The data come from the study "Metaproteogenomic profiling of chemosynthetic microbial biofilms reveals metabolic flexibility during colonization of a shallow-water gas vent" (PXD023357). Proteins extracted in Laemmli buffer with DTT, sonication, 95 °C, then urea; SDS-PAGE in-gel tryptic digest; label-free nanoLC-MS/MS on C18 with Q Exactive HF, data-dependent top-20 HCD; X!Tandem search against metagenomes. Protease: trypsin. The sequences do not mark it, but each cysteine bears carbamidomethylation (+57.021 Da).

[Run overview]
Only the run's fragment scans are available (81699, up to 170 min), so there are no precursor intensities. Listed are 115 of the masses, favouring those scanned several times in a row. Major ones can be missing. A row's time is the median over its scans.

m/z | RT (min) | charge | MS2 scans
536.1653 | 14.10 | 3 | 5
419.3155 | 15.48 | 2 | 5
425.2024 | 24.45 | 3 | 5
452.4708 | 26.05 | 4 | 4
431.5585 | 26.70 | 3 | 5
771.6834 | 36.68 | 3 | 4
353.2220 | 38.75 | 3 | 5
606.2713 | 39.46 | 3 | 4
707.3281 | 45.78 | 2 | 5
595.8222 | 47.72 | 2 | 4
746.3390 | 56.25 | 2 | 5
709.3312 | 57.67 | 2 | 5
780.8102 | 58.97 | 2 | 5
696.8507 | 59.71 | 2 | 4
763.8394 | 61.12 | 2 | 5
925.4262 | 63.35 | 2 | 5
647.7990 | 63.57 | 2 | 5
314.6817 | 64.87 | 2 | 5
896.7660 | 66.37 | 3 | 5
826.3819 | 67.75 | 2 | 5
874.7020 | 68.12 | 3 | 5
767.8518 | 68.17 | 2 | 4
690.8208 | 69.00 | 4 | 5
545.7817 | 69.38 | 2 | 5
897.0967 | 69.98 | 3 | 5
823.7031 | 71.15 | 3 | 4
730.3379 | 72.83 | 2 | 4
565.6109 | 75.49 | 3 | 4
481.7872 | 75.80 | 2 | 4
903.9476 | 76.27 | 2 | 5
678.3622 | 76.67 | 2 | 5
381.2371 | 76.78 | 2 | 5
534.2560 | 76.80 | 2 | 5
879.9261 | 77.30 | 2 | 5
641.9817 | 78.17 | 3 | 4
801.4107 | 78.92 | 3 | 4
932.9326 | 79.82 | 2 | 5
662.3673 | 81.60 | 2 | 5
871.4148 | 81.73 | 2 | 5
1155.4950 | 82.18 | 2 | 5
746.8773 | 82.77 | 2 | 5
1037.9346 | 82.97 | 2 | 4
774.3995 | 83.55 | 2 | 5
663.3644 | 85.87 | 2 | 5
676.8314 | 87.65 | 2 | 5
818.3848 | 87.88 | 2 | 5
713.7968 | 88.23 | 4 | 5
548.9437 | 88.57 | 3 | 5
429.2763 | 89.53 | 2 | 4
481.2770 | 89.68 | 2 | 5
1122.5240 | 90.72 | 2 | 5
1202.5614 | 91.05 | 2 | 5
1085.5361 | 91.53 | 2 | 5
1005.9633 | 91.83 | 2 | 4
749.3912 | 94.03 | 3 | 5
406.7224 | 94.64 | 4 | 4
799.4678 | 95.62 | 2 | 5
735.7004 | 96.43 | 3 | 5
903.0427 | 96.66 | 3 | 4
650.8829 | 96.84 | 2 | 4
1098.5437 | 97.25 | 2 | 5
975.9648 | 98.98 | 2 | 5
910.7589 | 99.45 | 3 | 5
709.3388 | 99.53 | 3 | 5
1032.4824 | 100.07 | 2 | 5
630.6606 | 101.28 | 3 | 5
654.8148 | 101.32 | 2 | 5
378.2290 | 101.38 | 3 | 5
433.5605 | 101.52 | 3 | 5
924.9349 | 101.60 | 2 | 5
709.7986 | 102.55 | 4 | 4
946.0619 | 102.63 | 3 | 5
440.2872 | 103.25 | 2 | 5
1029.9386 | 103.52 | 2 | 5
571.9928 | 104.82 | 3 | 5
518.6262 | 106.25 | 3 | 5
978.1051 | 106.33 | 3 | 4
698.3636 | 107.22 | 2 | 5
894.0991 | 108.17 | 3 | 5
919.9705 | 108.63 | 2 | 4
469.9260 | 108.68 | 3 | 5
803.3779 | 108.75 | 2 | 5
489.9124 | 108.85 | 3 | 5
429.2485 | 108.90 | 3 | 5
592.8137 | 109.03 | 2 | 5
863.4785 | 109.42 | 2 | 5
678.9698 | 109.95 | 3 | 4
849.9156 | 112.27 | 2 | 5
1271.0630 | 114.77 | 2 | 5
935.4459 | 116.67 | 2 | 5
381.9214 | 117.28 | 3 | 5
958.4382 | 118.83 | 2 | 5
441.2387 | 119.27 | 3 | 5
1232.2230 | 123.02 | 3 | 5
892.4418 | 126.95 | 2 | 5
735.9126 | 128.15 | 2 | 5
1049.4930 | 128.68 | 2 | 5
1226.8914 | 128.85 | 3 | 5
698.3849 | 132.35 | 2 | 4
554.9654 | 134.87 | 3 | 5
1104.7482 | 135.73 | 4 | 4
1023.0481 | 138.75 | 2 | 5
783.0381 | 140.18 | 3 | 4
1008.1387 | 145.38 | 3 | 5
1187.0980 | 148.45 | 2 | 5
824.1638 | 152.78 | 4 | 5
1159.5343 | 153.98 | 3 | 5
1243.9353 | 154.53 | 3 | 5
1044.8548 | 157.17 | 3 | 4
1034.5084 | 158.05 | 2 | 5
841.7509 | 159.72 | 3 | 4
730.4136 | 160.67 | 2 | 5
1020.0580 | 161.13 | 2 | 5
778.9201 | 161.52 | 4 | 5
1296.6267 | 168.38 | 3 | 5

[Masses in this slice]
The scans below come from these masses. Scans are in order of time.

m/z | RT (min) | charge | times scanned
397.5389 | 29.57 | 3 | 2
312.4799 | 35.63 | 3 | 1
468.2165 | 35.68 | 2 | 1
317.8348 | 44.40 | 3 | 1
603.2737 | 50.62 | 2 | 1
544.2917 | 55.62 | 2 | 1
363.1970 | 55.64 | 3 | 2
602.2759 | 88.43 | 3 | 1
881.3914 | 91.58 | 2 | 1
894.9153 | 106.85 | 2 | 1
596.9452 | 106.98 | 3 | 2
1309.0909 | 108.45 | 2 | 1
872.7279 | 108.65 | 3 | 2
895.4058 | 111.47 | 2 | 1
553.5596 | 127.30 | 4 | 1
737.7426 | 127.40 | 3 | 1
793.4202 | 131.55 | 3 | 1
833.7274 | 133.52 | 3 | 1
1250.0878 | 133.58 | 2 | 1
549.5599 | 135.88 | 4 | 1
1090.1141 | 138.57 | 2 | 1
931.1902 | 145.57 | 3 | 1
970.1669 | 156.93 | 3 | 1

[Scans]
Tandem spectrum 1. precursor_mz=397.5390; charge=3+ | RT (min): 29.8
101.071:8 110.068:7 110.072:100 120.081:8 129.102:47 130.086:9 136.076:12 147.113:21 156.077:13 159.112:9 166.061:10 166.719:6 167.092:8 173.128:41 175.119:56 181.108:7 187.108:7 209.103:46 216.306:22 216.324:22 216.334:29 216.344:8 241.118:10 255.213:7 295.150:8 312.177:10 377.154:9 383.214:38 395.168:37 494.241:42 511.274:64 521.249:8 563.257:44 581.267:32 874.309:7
Peak annotations: no ion series assigned
Ranked matches: not identified

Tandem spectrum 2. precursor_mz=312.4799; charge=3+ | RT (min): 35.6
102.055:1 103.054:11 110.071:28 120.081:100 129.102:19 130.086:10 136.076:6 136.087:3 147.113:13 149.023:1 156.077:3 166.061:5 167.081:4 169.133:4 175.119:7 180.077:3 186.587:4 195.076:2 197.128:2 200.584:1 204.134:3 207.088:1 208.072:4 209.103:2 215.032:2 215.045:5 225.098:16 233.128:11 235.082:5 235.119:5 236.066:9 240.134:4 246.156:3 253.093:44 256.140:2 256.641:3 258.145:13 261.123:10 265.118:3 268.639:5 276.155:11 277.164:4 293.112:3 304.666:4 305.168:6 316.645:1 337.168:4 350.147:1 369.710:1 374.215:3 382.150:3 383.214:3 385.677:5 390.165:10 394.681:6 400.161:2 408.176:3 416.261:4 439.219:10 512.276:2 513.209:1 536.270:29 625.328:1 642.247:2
Peak annotations: 120.081 [immonium F] | 253.093 [DH internal] | 536.270 [y4] | 110.071 [immonium H] | 129.102 [y1-18] | 225.098 [DH-28 internal] | 258.145 [y2-18] | 147.113 [y1] | 233.128 [PY-28 internal] | 276.155 [y2] | 439.219 [y3] | 390.165 [PYE internal] | 130.086 [y1-17] | 261.123 [PY internal] | 394.681 [y6^2] | 136.076 [immonium Y] | 268.639 [y4^2] | 235.119 [HP internal] | 385.677 [y6-18^2] | 337.168 [y5^2] | 265.118 [YE-28 internal] | 293.112 [YE internal] | 382.150 [b3-18] | 400.161 [b3] | 513.209 [DHPY internal] | 102.055 [immonium E] | 350.147 [DHP internal] | 200.584 [b3^2]
Ranked matches:
  FDHPYEK	99%

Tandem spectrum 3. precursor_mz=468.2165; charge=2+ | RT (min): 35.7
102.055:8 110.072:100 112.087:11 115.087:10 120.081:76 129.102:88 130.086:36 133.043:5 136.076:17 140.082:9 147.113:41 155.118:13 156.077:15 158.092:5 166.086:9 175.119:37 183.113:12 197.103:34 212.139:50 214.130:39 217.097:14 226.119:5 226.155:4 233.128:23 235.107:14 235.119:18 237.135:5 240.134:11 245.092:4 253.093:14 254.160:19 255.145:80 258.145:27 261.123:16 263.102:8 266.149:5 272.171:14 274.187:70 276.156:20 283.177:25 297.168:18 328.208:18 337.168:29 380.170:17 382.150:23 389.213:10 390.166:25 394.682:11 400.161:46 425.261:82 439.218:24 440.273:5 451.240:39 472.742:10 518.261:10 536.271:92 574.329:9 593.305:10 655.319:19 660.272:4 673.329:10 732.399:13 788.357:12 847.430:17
The same neutral mass as scan 2, in a different charge state and at about the same time. The peaks in common include that scan's b3, y1, y2, y3, y4, y5^2 and y6^2.
Peak annotations: 110.072 [immonium H] | 536.271 [y4] | 129.102 [y1-18] | 120.081 [immonium F] | 400.161 [b3] | 147.113 [y1] | 130.086 [y1-17] | 337.168 [y5^2] | 258.145 [y2-18] | 390.166 [PYE internal] | 439.218 [y3] | 382.150 [b3-18] | 276.156 [y2] | 655.319 [y5-18] | 136.076 [immonium Y] | 235.107 [a2] | 788.357 [y6] | 394.682 [y6^2] | 673.329 [y5] | 518.261 [y4-18] | 263.102 [b2] | 102.055 [immonium E] | 660.272 [b5] | 245.092 [b2-18]
Ranked matches:
  FDHPYEK	99%

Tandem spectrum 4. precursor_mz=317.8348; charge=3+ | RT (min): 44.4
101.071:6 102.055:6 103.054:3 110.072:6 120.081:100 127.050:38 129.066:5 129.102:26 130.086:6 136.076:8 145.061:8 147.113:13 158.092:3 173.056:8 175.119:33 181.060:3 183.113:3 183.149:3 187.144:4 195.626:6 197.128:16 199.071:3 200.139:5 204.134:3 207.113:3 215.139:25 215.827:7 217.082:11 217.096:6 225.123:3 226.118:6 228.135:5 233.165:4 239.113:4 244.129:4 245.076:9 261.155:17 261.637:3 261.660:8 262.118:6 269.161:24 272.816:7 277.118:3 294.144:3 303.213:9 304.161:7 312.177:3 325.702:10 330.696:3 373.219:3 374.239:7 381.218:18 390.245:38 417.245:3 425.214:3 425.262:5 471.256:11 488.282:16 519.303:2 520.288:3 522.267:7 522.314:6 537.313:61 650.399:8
Peak annotations: 120.081 [immonium F] | 537.313 [y4] | 390.245 [y3] | 175.119 [y1] | 269.161 [y4^2] | 381.218 [y6-18^2] | 217.082 [DE-28 internal] | 325.702 [y5^2] | 245.076 [DE internal] | 303.213 [y2] | 145.061 [a2] | 650.399 [y5] | 173.056 [b2] | 102.055 [immonium E] | 195.626 [y3^2] | 373.219 [y3-17] | 520.288 [y4-17] | 158.092 [y1-17] | 519.303 [y4-18]
Ranked matches:
  GDEIFSKR	99%

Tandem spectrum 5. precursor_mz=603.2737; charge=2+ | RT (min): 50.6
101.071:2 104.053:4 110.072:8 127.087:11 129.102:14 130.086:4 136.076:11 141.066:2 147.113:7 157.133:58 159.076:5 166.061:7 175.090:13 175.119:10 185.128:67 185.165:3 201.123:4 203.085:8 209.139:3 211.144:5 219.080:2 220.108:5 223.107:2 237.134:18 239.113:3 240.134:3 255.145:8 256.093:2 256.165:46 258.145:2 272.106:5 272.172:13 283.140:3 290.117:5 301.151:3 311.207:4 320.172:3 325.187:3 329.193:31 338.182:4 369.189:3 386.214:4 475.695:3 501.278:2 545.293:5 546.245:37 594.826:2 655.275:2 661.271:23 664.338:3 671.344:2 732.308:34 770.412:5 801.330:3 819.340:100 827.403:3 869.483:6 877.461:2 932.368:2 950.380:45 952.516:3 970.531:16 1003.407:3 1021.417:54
Peak annotations: 819.340 [y7] | 185.128 [b2] | 157.133 [a2] | 1021.417 [y9] | 256.165 [b3] | 950.380 [y8] | 546.245 [y4] | 732.308 [y6] | 661.271 [y5] | 175.090 [AM-28 internal] | 272.172 [y2] | 175.119 [y1] | 203.085 [AM internal] | 255.145 [y2-17] | 272.106 [AMS-18 internal] | 159.076 [SA internal] | 290.117 [AMS internal] | 386.214 [y3] | 104.053 [immonium M] | 475.695 [y8^2] | 1003.407 [y9-18] | 801.330 [y7-18] | 219.080 [MS internal] | 141.066 [SA-18 internal] | 932.368 [y8-18]
Ranked matches:
  ALAMSADCNPR	99%

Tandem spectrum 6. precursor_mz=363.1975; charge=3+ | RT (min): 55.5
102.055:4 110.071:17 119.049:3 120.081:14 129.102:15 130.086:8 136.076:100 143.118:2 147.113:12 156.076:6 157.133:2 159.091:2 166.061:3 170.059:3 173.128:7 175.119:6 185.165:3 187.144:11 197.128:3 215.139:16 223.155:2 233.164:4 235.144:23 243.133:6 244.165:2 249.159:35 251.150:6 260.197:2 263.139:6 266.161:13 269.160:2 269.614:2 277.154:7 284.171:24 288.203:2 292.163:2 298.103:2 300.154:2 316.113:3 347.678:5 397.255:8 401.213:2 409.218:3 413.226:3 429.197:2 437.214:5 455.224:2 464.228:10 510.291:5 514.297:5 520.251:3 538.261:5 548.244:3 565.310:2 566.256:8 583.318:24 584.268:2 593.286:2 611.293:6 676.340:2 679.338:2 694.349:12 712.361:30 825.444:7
Peak annotations: 136.076 [immonium Y] | 249.159 [YL-28 internal] | 712.361 [y6] | 583.318 [y5] | 284.171 [y2] | 235.144 [a2] | 110.071 [immonium H] | 215.139 [LE-28 internal] | 129.102 [y1-18] | 266.161 [y2-18] | 694.349 [y6-18] | 147.113 [y1] | 130.086 [y1-17] | 397.255 [y3] | 825.444 [y7] | 277.154 [YL internal] | 251.150 [IH internal] | 243.133 [LE internal] | 263.139 [b2] | 437.214 [GEIH internal] | 347.678 [y6-18^2] | 102.055 [immonium E] | 413.226 [y7^2] | 316.113 [EGE internal] | 565.310 [y5-18] | 429.197 [LEGE internal] | 300.154 [LEG internal] | 298.103 [EGE-18 internal] | 223.155 [IH-28 internal] | 292.163 [y5^2]
Ranked matches:
  VYLEGEIHK	99%

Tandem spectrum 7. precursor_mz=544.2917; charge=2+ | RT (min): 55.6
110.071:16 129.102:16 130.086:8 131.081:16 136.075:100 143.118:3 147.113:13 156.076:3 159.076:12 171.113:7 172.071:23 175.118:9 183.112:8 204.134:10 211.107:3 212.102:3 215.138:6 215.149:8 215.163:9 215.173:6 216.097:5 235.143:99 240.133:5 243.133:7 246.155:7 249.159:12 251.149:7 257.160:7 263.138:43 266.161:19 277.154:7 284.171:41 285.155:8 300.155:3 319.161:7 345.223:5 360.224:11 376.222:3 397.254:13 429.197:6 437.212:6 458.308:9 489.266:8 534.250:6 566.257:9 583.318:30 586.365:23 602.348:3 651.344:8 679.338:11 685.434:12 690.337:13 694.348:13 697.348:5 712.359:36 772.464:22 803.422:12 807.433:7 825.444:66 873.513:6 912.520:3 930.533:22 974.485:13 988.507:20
Same neutral mass as scan 6, at another charge and at about the same time. Recurring here: scan 6's b2, y1, y2, y3, y5, y6 and y7.
Peak annotations: 136.075 [immonium Y] | 235.143 [a2] | 825.444 [y7] | 263.138 [b2] | 284.171 [y2] | 712.359 [y6] | 583.318 [y5] | 988.507 [y8] | 266.161 [y2-18] | 129.102 [y1-18] | 110.071 [immonium H] | 694.348 [y6-18] | 147.113 [y1] | 397.254 [y3] | 249.159 [YL-28 internal] | 130.086 [y1-17] | 243.133 [LE internal] | 251.149 [IH internal] | 277.154 [YL internal] | 807.433 [y7-18] | 429.197 [LEGE internal] | 437.212 [GEIH internal] | 215.138 [LE-28 internal] | 376.222 [b3] | 300.155 [LEG internal]
Ranked matches:
  VYLEGEIHK	99%

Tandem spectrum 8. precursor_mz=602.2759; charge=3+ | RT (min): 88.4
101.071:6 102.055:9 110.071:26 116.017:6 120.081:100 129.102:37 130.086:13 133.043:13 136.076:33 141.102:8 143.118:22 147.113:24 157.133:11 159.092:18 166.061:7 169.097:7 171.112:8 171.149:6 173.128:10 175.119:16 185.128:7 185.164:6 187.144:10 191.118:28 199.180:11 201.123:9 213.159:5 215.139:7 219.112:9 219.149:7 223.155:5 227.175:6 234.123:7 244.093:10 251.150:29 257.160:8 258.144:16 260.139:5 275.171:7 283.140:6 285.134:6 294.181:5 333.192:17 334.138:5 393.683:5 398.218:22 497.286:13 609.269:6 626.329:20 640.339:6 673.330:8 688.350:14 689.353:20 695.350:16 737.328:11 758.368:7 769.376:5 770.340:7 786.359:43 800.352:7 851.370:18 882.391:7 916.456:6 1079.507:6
Peak annotations: 120.081 [immonium F] | 786.359 [b6] | 129.102 [y1-18] | 251.150 [b2] | 110.071 [immonium H] | 147.113 [y1] | 398.218 [b3] | 626.329 [b5] | 851.370 [y7] | 159.092 [immonium W] | 333.192 [y2] | 133.043 [immonium C(cam)] | 130.086 [y1-17] | 497.286 [b4] | 737.328 [y6] | 102.055 [immonium E] | 141.102 [PA-28 internal] | 673.330 [y6-64] | 758.368 [a6] | 169.097 [PA internal] | 285.134 [HF internal] | 283.140 [PAN internal] | 609.269 [y4] | 223.155 [a2] | 393.683 [b6^2]
Ranked matches:
  IHFVECPANGAM[Oxidation]EWK	99%

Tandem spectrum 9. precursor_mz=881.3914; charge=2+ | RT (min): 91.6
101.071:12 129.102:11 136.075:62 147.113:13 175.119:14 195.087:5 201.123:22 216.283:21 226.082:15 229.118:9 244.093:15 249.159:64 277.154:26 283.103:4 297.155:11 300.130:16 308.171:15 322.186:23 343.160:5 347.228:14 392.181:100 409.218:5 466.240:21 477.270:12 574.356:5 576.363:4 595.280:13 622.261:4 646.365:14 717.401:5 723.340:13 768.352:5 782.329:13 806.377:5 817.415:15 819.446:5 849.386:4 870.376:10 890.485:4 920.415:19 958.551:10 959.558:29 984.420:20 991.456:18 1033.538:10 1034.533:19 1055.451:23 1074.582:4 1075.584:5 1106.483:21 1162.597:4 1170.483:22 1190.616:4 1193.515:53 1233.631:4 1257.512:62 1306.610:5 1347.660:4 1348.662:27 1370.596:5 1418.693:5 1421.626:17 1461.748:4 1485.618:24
Peak annotations: 392.181 [b3] | 249.159 [a2] | 136.075 [immonium Y] | 1257.512 [y11] | 1193.515 [y11-64] | 277.154 [b2] | 1485.618 [y13] | 322.186 [y2] | 1055.451 [y9] | 1170.483 [y10] | 201.123 [IS internal] | 1106.483 [y10-64] | 466.240 [y4] | 984.420 [y8] | 920.415 [y8-64] | 991.456 [y9-64] | 1421.626 [y13-64] | 175.119 [y1] | 595.280 [y5] | 723.340 [y6] | 101.071 [immonium Q] | 870.376 [y7] | 229.118 [LD internal] | 1370.596 [y12] | 806.377 [y7-64] | 409.218 [y3] | 849.386 [precursor-64^2]
Ranked matches:
  YLDISDANM[Oxidation]QEGSFR	99%

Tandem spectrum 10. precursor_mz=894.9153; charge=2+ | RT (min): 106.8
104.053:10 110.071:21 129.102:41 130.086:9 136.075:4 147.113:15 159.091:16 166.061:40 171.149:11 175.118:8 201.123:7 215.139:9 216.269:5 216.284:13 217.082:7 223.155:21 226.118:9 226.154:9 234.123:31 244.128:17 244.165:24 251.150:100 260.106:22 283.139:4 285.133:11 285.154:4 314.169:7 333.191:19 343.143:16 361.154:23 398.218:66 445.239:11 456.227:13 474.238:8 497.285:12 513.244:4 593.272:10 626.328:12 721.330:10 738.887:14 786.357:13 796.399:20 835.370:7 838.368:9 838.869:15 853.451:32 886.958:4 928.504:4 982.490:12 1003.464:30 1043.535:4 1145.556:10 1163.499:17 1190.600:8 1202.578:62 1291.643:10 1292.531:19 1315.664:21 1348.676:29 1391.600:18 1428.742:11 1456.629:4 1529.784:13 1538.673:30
Relative to scan 8, the neutral mass is about 15.99 Da lighter. The peaks in common include that scan's b2, b3, b4, b5, b6, y1 and y2. Moved by the same mass: scan 8's y4 to 593.272, y6 to 721.330, y7 to 835.370.
Peak annotations: 251.150 [b2] | 398.218 [b3] | 129.102 [y1-18] | 1003.464 [y9] | 1538.673 [y13] | 260.106 [GAM internal] | 223.155 [a2] | 110.071 [immonium H] | 1292.531 [y11] | 333.191 [y2] | 1391.600 [y12] | 1163.499 [y10] | 159.091 [immonium W] | 147.113 [y1] | 838.869 [y14^2 iso1] | 786.357 [b6] | 497.285 [b4] | 626.328 [b5] | 285.133 [HF internal] | 593.272 [y4] | 721.330 [y6] | 104.053 [immonium M] | 838.368 [y14^2] | 130.086 [y1-17] | 835.370 [y7] | 513.244 [HFVE internal] | 1456.629 [b13] | 283.139 [PAN internal]
Ranked matches:
  IHFVECPANGAMEWK	99%

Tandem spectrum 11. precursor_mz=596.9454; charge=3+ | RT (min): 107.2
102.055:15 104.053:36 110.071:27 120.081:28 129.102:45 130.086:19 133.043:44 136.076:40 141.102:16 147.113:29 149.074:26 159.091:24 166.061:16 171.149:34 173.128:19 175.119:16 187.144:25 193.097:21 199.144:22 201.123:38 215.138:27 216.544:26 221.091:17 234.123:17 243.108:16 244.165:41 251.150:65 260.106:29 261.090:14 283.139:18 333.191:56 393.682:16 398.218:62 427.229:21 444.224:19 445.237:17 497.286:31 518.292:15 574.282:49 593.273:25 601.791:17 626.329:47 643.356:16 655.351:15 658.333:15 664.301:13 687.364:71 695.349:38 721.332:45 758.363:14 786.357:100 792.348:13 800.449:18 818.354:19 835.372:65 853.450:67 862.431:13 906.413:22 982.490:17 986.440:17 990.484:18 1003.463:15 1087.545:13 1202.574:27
Same neutral mass as scan 10, in a different charge state and at about the same time. The peaks in common include that scan's b5, b6, y1, y2, y4, y6, y7 and y9.
Peak annotations: 786.357 [b6] | 251.150 [b2] | 835.372 [y7] | 398.218 [b3] | 333.191 [y2] | 626.329 [b5] | 721.332 [y6] | 129.102 [y1-18] | 133.043 [immonium C(cam)] | 104.053 [immonium M] | 497.286 [b4] | 260.106 [GAM internal] | 147.113 [y1] | 120.081 [immonium F] | 110.071 [immonium H] | 593.273 [y4] | 159.091 [immonium W] | 906.413 [y8] | 444.224 [y3-18] | 130.086 [y1-17] | 818.354 [y7-17] | 283.139 [PAN internal] | 986.440 [y9-17] | 243.108 [ANG internal] | 393.682 [b6^2] | 1003.463 [y9] | 102.055 [immonium E] | 758.363 [a6] | 261.090 [ME internal]
Ranked matches:
  IHFVECPANGAMEWK	99%

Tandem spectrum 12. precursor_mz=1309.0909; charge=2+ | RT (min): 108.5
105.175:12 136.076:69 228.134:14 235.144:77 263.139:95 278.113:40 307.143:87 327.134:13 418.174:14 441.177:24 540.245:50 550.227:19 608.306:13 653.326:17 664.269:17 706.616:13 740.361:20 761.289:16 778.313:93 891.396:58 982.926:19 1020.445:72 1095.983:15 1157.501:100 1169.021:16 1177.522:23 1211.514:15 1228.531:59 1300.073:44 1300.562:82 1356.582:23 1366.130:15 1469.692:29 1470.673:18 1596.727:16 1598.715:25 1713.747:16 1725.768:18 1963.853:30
Peak annotations: 1157.501 [y9] | 263.139 [b2] | 778.313 [y6] | 307.143 [y2] | 235.144 [a2] | 1020.445 [y8] | 136.076 [immonium Y] | 1228.531 [y10] | 891.396 [y7] | 540.245 [b4] | 1300.073 [precursor-17^2] | 278.113 [YN internal] | 1963.853 [y16] | 1469.692 [y12] | 1598.715 [y13] | 441.177 [YYN internal] | 1356.582 [y11] | 1177.522 [y19^2] | 740.361 [b6] | 550.227 [y4] | 1725.768 [b14] | 653.326 [b5] | 664.269 [y5] | 1713.747 [y14] | 761.289 [y6-17] | 1169.021 [y19-17^2] | 1596.727 [b13] | 1211.514 [y10-17] | 1095.983 [y18^2] | 228.134 [NL internal] | 418.174 [y3-18] | 327.134 [YY internal]
Ranked matches:
  VYYNLSYDELQAHEINNNECK as its M+1 isotope	99%

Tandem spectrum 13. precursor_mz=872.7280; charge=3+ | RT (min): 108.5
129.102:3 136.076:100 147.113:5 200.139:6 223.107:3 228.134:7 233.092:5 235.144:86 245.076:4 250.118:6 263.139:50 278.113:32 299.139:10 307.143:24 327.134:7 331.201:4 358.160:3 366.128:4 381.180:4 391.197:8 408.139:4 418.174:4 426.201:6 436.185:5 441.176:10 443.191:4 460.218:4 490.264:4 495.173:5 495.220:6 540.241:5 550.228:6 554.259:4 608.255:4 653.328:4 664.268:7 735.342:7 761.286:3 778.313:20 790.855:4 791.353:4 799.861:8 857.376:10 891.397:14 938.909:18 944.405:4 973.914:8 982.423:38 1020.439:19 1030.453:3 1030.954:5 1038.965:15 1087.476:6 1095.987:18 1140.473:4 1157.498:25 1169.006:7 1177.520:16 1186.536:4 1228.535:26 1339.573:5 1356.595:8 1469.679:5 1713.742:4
Peak annotations: 136.076 [immonium Y] | 235.144 [a2] | 263.139 [b2] | 982.423 [y16^2] | 278.113 [YN internal] | 1228.535 [y10] | 1157.498 [y9] | 307.143 [y2] | 778.313 [y6] | 1020.439 [y8] | 938.909 [y15^2] | 1095.987 [y18^2] | 1177.520 [y19^2] | 1038.965 [y17^2] | 891.397 [y7] | 857.376 [y14^2] | 441.176 [YYN internal] | 299.139 [YY-28 internal] | 1356.595 [y11] | 391.197 [YNL internal] | 799.861 [y13^2] | 973.914 [y16-17^2] | 1169.006 [y19-17^2] | 228.134 [NL internal] | 664.268 [y5] | 735.342 [y12^2] | 327.134 [YY internal] | 200.139 [NL-28 internal] | 426.201 [b3] | 1087.476 [y18-17^2] | 550.228 [y4] | 250.118 [YN-28 internal] | 436.185 [y3] | 1469.679 [y12] | 147.113 [y1] | 540.241 [b4] | 495.173 [SYDE internal] | 1030.954 [y17-17^2 iso1] | 1339.573 [y11-17] | 554.259 [YYNL internal] | 245.076 [DE internal] | 408.139 [YDE internal] | 1140.473 [y9-17] | 791.353 [y13-17^2] | 653.328 [b5] | 366.128 [SYD internal] | 418.174 [y3-18] | 790.855 [y13-18^2] | 1713.742 [y14] | 129.102 [y1-18] | 358.160 [DEL internal] | 761.286 [y6-17] | 1030.453 [y17-17^2]
Ranked matches:
  VYYNLSYDELQAHEINNNECK	99%

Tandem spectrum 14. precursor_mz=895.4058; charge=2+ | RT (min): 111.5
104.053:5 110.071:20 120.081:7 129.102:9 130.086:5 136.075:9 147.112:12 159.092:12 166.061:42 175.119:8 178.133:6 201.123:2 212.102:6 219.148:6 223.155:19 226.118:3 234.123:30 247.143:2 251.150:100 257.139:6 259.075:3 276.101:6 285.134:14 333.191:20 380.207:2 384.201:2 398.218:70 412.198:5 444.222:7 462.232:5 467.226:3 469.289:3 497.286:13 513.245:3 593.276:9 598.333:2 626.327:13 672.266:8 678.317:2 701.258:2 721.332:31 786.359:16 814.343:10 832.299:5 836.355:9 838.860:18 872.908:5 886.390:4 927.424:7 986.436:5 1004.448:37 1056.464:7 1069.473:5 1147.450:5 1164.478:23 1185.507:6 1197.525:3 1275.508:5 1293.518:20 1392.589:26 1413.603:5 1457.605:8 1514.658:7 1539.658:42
Compared with scan 10, this peptide measures about 0.98 Da heavier. The peaks in common include scan 10's b3, b4, b5, b6, y1, y2, y4 and y6. Shifted by that mass: scan 10's b13 to 1457.605, y7 to 836.355, y9 to 1004.448, y10 to 1164.478, y11 to 1293.518.
Peak annotations: 251.150 [b2] | 398.218 [b3] | 1539.658 [y13] | 1004.448 [y9] | 721.332 [y6] | 1392.589 [y12] | 1164.478 [y10] | 110.071 [immonium H] | 1293.518 [y11] | 333.191 [y2] | 223.155 [a2] | 838.860 [y14^2] | 786.359 [b6] | 285.134 [HF internal] | 497.286 [b4] | 626.327 [b5] | 159.092 [immonium W] | 147.112 [y1] | 129.102 [y1-18] | 836.355 [y7] | 593.276 [y4] | 1457.605 [b13] | 444.222 [y3-18] | 120.081 [immonium F] | 257.139 [HF-28 internal] | 219.148 [FV-28 internal] | 462.232 [y3] | 104.053 [immonium M] | 1275.508 [y11-18] | 1147.450 [y10-17] | 130.086 [y1-17] | 1069.473 [b9] | 986.436 [y9-18] | 886.390 [precursor-18^2] | 1197.525 [b11] | 469.289 [a4] | 513.245 [HFVE internal] | 384.201 [HFV internal] | 247.143 [FV internal] | 598.333 [a5] | 380.207 [b3-18]
Ranked matches:
  IHFVECPAN[Deamidated]GAMEWK	99%

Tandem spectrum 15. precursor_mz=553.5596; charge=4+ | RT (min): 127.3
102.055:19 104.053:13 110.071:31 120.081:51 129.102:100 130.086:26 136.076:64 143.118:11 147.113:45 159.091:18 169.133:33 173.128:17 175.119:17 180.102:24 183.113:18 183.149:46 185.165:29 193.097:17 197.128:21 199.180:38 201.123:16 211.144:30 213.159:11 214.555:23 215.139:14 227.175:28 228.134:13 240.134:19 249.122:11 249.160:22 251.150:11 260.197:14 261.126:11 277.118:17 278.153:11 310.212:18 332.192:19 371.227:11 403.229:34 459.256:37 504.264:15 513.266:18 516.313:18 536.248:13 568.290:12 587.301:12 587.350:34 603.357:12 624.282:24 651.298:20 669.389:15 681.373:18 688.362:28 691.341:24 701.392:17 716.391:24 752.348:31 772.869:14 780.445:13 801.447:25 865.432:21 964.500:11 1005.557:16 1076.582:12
Peak annotations: 129.102 [y1-18] | 147.113 [y1] | 110.071 [immonium H] | 752.348 [y6] | 130.086 [y1-17] | 716.391 [y12^2] | 865.432 [y7] | 197.128 [b2-64] | 651.298 [y5] | 102.055 [immonium E] | 310.212 [b3-64] | 681.373 [b6] | 504.264 [y4] | 260.197 [y2] | 104.053 [immonium M] | 780.445 [b7] | 587.301 [y5-64] | 568.290 [b5] | 261.126 [b2] | 964.500 [y8] | 371.227 [y3-18]
Ranked matches:
  LM[Oxidation]IHGLVEKPIVLTM[Oxidation]DELK	99%

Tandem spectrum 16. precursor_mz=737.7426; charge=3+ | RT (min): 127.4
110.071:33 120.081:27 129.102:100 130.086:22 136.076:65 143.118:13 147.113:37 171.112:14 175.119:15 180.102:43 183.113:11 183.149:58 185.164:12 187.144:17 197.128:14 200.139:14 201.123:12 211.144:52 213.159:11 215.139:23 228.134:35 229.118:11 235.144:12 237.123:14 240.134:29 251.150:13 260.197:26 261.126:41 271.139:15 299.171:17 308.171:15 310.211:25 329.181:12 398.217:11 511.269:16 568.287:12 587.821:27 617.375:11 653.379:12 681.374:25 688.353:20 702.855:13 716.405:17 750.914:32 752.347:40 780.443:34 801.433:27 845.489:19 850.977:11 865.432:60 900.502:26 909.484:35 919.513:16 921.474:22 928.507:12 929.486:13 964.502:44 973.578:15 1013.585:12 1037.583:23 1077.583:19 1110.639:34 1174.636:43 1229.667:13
The same neutral mass as scan 15, at another charge and at about the same time. Shared peaks include scan 15's b5, b6, b7, y1, y2, y6, y7 and y8.
Peak annotations: 129.102 [y1-18] | 865.432 [y7] | 964.502 [y8] | 1174.636 [y10] | 261.126 [b2] | 752.347 [y6] | 147.113 [y1] | 909.484 [b8] | 780.443 [b7] | 1110.639 [y10-64] | 110.071 [immonium H] | 801.433 [y7-64] | 587.821 [y10^2] | 900.502 [y8-64] | 260.197 [y2] | 310.211 [b3-64] | 681.374 [b6] | 1037.583 [b9] | 130.086 [y1-17] | 688.353 [y6-64] | 845.489 [b8-64] | 1077.583 [y9] | 716.405 [precursor-64^3] | 919.513 [y16^2] | 511.269 [b4] | 973.578 [b9-64] | 308.171 [IHG internal] | 197.128 [b2-64] | 1013.585 [y9-64] | 568.287 [b5] | 653.379 [a6] | 850.977 [y15^2] | 617.375 [b6-64]
Ranked matches:
  LM[Oxidation]IHGLVEKPIVLTM[Oxidation]DELK	99%

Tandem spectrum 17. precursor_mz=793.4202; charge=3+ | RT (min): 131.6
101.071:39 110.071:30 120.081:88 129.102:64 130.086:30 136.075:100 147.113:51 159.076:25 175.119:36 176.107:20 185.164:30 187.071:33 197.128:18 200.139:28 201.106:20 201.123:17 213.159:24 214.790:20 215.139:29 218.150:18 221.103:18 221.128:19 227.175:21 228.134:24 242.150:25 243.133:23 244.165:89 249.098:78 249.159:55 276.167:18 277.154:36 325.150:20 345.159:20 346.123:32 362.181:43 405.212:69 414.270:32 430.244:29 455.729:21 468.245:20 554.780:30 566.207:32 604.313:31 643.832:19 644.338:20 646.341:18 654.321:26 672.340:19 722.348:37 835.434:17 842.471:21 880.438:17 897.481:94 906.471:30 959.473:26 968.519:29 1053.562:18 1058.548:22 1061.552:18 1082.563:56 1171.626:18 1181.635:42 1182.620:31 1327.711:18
Peak annotations: 249.098 [b2] | 129.102 [y1-18] | 147.113 [y1] | 362.181 [b3] | 101.071 [immonium Q] | 604.313 [b11^2] | 130.086 [y1-17] | 110.071 [immonium H] | 554.780 [b10^2] | 959.473 [y9] | 1058.548 [y10] | 345.159 [b3-17] | 1327.711 [y13] | 1171.626 [y11] | 221.103 [a2]
Ranked matches:
  [Gln->pyro-Glu]-QHLLDNPHLGVIVNAANEEAIK	85%

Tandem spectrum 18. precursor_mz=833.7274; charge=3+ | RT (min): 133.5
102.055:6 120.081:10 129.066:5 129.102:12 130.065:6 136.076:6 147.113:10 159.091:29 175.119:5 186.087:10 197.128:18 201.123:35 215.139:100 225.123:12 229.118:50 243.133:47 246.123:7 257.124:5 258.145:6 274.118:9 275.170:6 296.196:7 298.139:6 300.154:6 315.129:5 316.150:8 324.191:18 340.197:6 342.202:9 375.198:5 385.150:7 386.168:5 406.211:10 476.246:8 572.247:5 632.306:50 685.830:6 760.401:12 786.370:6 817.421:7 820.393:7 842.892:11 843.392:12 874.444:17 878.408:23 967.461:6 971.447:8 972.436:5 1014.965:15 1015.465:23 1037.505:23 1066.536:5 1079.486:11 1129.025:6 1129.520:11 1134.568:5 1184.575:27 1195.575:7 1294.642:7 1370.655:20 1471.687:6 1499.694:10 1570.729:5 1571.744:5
Peak annotations: 215.139 [a2] | 229.118 [VT[Formyl] internal] | 632.306 [y5] | 243.133 [b2] | 201.123 [VT[Formyl]-28 internal] | 159.091 [immonium W] | 1184.575 [y9] | 1037.505 [y8] | 878.408 [y14^2] | 1015.465 [y16^2 iso1] | 1370.655 [y10] | 324.191 [b3-18] | 874.444 [y7] | 1014.965 [y16^2] | 843.392 [y13^2 iso1] | 760.401 [y6] | 225.123 [b2-18] | 129.102 [y1-18] | 1079.486 [y17^2] | 842.892 [y13^2] | 1129.520 [b10] | 120.081 [immonium F] | 406.211 [y3] | 147.113 [y1] | 1499.694 [y11] | 186.087 [AN internal] | 342.202 [b3] | 274.118 [SW internal] | 316.150 [VT[Formyl]S internal] | 971.447 [y15^2] | 246.123 [SW-28 internal] | 136.076 [immonium Y] | 340.197 [NKP internal] | 685.830 [y10^2] | 102.055 [a1] | 275.170 [y2] | 298.139 [VT[Formyl]S-18 internal] | 1129.025 [y18^2] | 258.145 [y2-17] | 1571.744 [y12 iso1] | 257.124 [ANA internal] | 1570.729 [y12] | 315.129 [NAE internal] | 386.168 [ANAE internal]
Ranked matches:
  EIVT[Formyl]SWANAEWFYNKPEMQK	85%

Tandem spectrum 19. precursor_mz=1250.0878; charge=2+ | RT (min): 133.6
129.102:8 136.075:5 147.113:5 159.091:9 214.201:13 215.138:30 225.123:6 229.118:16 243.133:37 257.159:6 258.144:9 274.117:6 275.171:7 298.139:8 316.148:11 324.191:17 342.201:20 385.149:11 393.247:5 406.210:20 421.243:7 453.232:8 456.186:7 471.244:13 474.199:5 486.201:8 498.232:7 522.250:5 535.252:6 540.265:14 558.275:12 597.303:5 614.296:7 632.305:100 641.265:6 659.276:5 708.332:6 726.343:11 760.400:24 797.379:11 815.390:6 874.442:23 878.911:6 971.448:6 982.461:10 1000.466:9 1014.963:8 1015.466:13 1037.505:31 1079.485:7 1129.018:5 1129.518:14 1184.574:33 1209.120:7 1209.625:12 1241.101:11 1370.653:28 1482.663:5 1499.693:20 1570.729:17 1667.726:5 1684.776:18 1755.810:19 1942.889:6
The same neutral mass as scan 18, at another charge and at about the same time. Shared peaks include scan 18's y9, y10, y11, y12, y15^2, y16^2, y17^2 and y18^2.
Peak annotations: 632.305 [y5] | 243.133 [b2] | 1184.574 [y9] | 1037.505 [y8] | 215.138 [a2] | 1370.653 [y10] | 760.400 [y6] | 874.442 [y7] | 1499.693 [y11] | 342.201 [b3] | 406.210 [y3] | 1755.810 [y14] | 1684.776 [y13] | 324.191 [b3-18] | 1570.729 [y12] | 229.118 [VT[Formyl] internal] | 540.265 [b5-18] | 1129.518 [b10] | 1015.466 [y16^2 iso1] | 471.244 [b4] | 558.275 [b5] | 316.148 [VT[Formyl]S internal] | 726.343 [b6-18] | 797.379 [b7-18] | 982.461 [b9-18] | 258.144 [y2-17] | 159.091 [immonium W] | 1000.466 [b9] | 486.201 [PEMQ internal] | 129.102 [y1-18] | 453.232 [b4-18] | 298.139 [VT[Formyl]S-18 internal] | 1014.963 [y16^2] | 275.171 [y2] | 1079.485 [y17^2] | 614.296 [y5-18] | 971.448 [y15^2] | 274.117 [SW internal] | 535.252 [y4] | 815.390 [b7] | 257.159 [y2-18] | 225.123 [b2-18] | 474.199 [T[Formyl]SWA internal] | 136.075 [immonium Y] | 147.113 [y1] | 1129.018 [y18^2] | 1482.663 [y11-17]
Ranked matches:
  EIVT[Formyl]SWANAEWFYNKPEMQK	90%

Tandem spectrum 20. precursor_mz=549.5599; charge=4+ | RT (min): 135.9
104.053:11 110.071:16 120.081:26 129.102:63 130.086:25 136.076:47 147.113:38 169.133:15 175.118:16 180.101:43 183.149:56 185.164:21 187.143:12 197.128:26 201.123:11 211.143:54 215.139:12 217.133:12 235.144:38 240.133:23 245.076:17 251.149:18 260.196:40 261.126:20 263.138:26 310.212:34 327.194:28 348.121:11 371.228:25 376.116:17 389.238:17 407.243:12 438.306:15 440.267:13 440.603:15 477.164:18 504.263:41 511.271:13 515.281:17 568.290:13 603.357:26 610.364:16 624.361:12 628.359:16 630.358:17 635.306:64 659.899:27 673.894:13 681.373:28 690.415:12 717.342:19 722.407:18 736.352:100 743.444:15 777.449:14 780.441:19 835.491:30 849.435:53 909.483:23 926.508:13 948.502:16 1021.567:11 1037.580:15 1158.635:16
Relative to scan 16, the neutral mass is about 16.00 Da lighter. Shared peaks include that scan's b4, b5, b6, b7, b8, b9, y1 and y2. Moved by the same mass: scan 16's y6 to 736.352, y7 to 849.435, y8 to 948.502, y10 to 1158.635.
Peak annotations: 736.352 [y6] | 635.306 [y5] | 129.102 [y1-18] | 849.435 [y7] | 504.263 [y4] | 260.196 [y2] | 147.113 [y1] | 310.212 [b3-64] | 681.373 [b6] | 197.128 [b2-64] | 130.086 [y1-17] | 371.228 [y3-18] | 909.483 [b8] | 261.126 [b2] | 780.441 [b7] | 477.164 [TMDE internal] | 376.116 [MDE internal] | 389.238 [y3] | 1158.635 [y10] | 948.502 [y8] | 110.071 [immonium H] | 1037.580 [b9] | 438.306 [KPIV internal] | 568.290 [b5] | 511.271 [b4] | 673.894 [b12^2] | 624.361 [b11^2] | 104.053 [immonium M] | 348.121 [TMD internal]
Ranked matches:
  LM[Oxidation]IHGLVEKPIVLTMDELK	99%

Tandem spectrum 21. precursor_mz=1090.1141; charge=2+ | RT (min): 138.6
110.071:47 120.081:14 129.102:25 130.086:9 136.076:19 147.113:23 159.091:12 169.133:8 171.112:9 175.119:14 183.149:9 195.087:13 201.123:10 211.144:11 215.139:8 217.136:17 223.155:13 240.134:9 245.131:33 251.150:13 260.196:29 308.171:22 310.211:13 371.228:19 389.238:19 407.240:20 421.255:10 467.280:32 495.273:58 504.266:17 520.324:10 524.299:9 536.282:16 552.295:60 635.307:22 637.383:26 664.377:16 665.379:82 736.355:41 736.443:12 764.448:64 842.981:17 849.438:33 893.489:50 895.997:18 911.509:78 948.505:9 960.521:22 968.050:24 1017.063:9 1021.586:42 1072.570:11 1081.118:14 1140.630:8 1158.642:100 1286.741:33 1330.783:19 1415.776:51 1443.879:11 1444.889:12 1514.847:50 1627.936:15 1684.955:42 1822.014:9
Relative to scan 20, this peptide measures about 16.00 Da lighter. Recurring here: that scan's y2, y3, y4, y5, y6, y7, y8 and y10. Moved by the same mass: scan 20's b2 to 245.131, b4 to 495.273, b5 to 552.295, b6 to 665.379, b7 to 764.448.
Peak annotations: 1158.642 [y10] | 665.379 [b6] | 911.509 [y16^2] | 764.448 [b7] | 552.295 [b5] | 495.273 [b4] | 1415.776 [y12] | 1514.847 [y13] | 893.489 [b8] | 110.071 [immonium H] | 1684.955 [y15] | 1021.586 [b9] | 736.355 [y6] | 1286.741 [y11] | 245.131 [b2] | 849.438 [y7] | 467.280 [a4] | 260.196 [y2] | 637.383 [a6] | 129.102 [y1-18] | 968.050 [y17^2] | 147.113 [y1] | 308.171 [IHG internal] | 635.307 [y5] | 960.521 [b17^2] | 407.240 [HGLV internal] | 1330.783 [b12] | 389.238 [y3] | 371.228 [y3-18] | 895.997 [b16^2] | 842.981 [y15^2] | 217.136 [a2] | 504.266 [y4] | 1627.936 [y14] | 1081.118 [precursor-18^2] | 223.155 [IH-28 internal] | 195.087 [HG internal] | 251.150 [IH internal] | 310.211 [PIV internal] | 1444.889 [b13 iso1] | 211.144 [PI internal] | 1443.879 [b13] | 421.255 [IHGL internal] | 171.112 [GL internal] | 948.505 [y8] | 1822.014 [y16] | 1017.063 [b18^2] | 130.086 [y1-17] | 183.149 [PI-28 internal] | 524.299 [a5] | 215.139 [LT internal] | 1140.630 [y10-18]
Ranked matches:
  LMIHGLVEKPIVLTMDELK	99%

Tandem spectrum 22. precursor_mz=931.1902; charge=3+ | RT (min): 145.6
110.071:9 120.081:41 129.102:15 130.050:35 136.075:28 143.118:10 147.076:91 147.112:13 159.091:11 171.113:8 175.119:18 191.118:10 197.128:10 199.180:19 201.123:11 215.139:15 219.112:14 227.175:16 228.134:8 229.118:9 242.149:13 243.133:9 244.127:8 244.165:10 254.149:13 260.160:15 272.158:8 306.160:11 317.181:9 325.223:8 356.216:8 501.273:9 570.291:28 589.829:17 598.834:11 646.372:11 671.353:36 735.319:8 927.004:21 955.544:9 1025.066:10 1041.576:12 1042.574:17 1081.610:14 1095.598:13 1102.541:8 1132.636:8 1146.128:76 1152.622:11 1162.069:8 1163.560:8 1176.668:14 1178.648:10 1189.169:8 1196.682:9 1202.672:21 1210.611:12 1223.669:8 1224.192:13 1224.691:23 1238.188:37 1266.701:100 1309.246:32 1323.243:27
Peak annotations: 1266.701 [b26^2] | 147.076 [y1] | 1146.128 [b23^2] | 1238.188 [b25^2] | 130.050 [y1-17] | 1323.243 [b27^2] | 927.004 [b19^2] | 1202.672 [b24^2] | 199.180 [a2] | 589.829 [b12-18^2] | 227.175 [b2] | 260.160 [y2] | 215.139 [TI internal] | 1081.610 [b22^2] | 242.149 [y2-18] | 254.149 [GTI-18 internal] | 646.372 [b13-18^2] | 598.834 [b12^2] | 197.128 [PV internal] | 1178.648 [b12-18] | 143.118 [GI-28 internal] | 1025.066 [b21^2] | 317.181 [y3] | 243.133 [y2-17] | 356.216 [LEL internal] | 171.113 [GI internal] | 272.158 [GTI internal]
Ranked matches:
  IILRPASEGTGTIAGGAMRPVLELAGIQ	90%

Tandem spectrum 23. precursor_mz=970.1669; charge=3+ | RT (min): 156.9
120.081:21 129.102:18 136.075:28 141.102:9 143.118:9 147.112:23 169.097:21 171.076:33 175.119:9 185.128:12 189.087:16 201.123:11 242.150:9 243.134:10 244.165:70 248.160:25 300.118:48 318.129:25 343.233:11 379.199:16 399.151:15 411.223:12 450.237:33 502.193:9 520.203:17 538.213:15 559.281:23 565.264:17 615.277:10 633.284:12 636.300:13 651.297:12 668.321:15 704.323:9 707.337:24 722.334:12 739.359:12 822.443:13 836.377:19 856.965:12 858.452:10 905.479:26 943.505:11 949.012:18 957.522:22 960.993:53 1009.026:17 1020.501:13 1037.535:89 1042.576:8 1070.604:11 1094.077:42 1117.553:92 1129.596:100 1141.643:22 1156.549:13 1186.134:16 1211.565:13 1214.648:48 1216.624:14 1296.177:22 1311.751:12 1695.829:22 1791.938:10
Peak annotations: 1129.596 [y22^2] | 1117.553 [y11] | 1037.535 [y20^2] | 1214.648 [y24^2] | 300.118 [b3-18] | 1094.077 [y21^2] | 171.076 [b2-18] | 450.237 [y4] | 136.075 [immonium Y] | 318.129 [b3] | 248.160 [y2] | 707.337 [y7] | 559.281 [y11^2] | 147.112 [y1] | 1296.177 [y25^2] | 169.097 [PA internal] | 836.377 [y8] | 129.102 [y1-18] | 520.203 [b5-18] | 1009.026 [y19^2] | 565.264 [y5] | 1186.134 [y23^2] | 189.087 [b2] | 379.199 [y3] | 538.213 [b5] | 1216.624 [y12] | 636.300 [y6] | 822.443 [y16^2] | 1020.501 [y10] | 651.297 [b6] | 185.128 [IA internal] | 411.223 [PAIE internal] | 633.284 [b6-18] | 722.334 [b7] | 943.505 [y18^2] | 1791.938 [b17] | 243.134 [IE internal] | 704.323 [b7-18] | 141.102 [PA-28 internal] | 242.150 [GIA internal]
Ranked matches:
  STEYGIALGMIETRGLVPAIEAADAMTK	99%

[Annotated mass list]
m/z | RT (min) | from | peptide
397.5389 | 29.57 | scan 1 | unlabelled
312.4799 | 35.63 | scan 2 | FDHPYEK
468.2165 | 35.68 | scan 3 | FDHPYEK
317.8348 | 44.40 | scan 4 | GDEIFSKR
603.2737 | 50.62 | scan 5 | ALAMSADCNPR
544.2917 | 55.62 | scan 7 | VYLEGEIHK
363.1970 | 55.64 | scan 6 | VYLEGEIHK
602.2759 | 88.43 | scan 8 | IHFVECPANGAM[Oxidation]EWK
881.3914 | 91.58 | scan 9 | YLDISDANM[Oxidation]QEGSFR
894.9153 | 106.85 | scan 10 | IHFVECPANGAMEWK
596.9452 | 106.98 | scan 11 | IHFVECPANGAMEWK
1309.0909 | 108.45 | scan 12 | VYYNLSYDELQAHEINNNECK as its M+1 isotope
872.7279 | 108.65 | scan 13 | VYYNLSYDELQAHEINNNECK
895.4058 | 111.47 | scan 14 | IHFVECPAN[Deamidated]GAMEWK
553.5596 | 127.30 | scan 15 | LM[Oxidation]IHGLVEKPIVLTM[Oxidation]DELK
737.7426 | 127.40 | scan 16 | LM[Oxidation]IHGLVEKPIVLTM[Oxidation]DELK
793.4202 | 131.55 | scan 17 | [Gln->pyro-Glu]-QHLLDNPHLGVIVNAANEEAIK
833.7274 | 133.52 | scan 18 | EIVT[Formyl]SWANAEWFYNKPEMQK
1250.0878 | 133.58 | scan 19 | EIVT[Formyl]SWANAEWFYNKPEMQK
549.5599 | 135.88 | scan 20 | LM[Oxidation]IHGLVEKPIVLTMDELK
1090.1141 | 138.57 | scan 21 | LMIHGLVEKPIVLTMDELK
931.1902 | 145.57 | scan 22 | IILRPASEGTGTIAGGAMRPVLELAGIQ
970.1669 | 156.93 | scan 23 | STEYGIALGMIETRGLVPAIEAADAMTK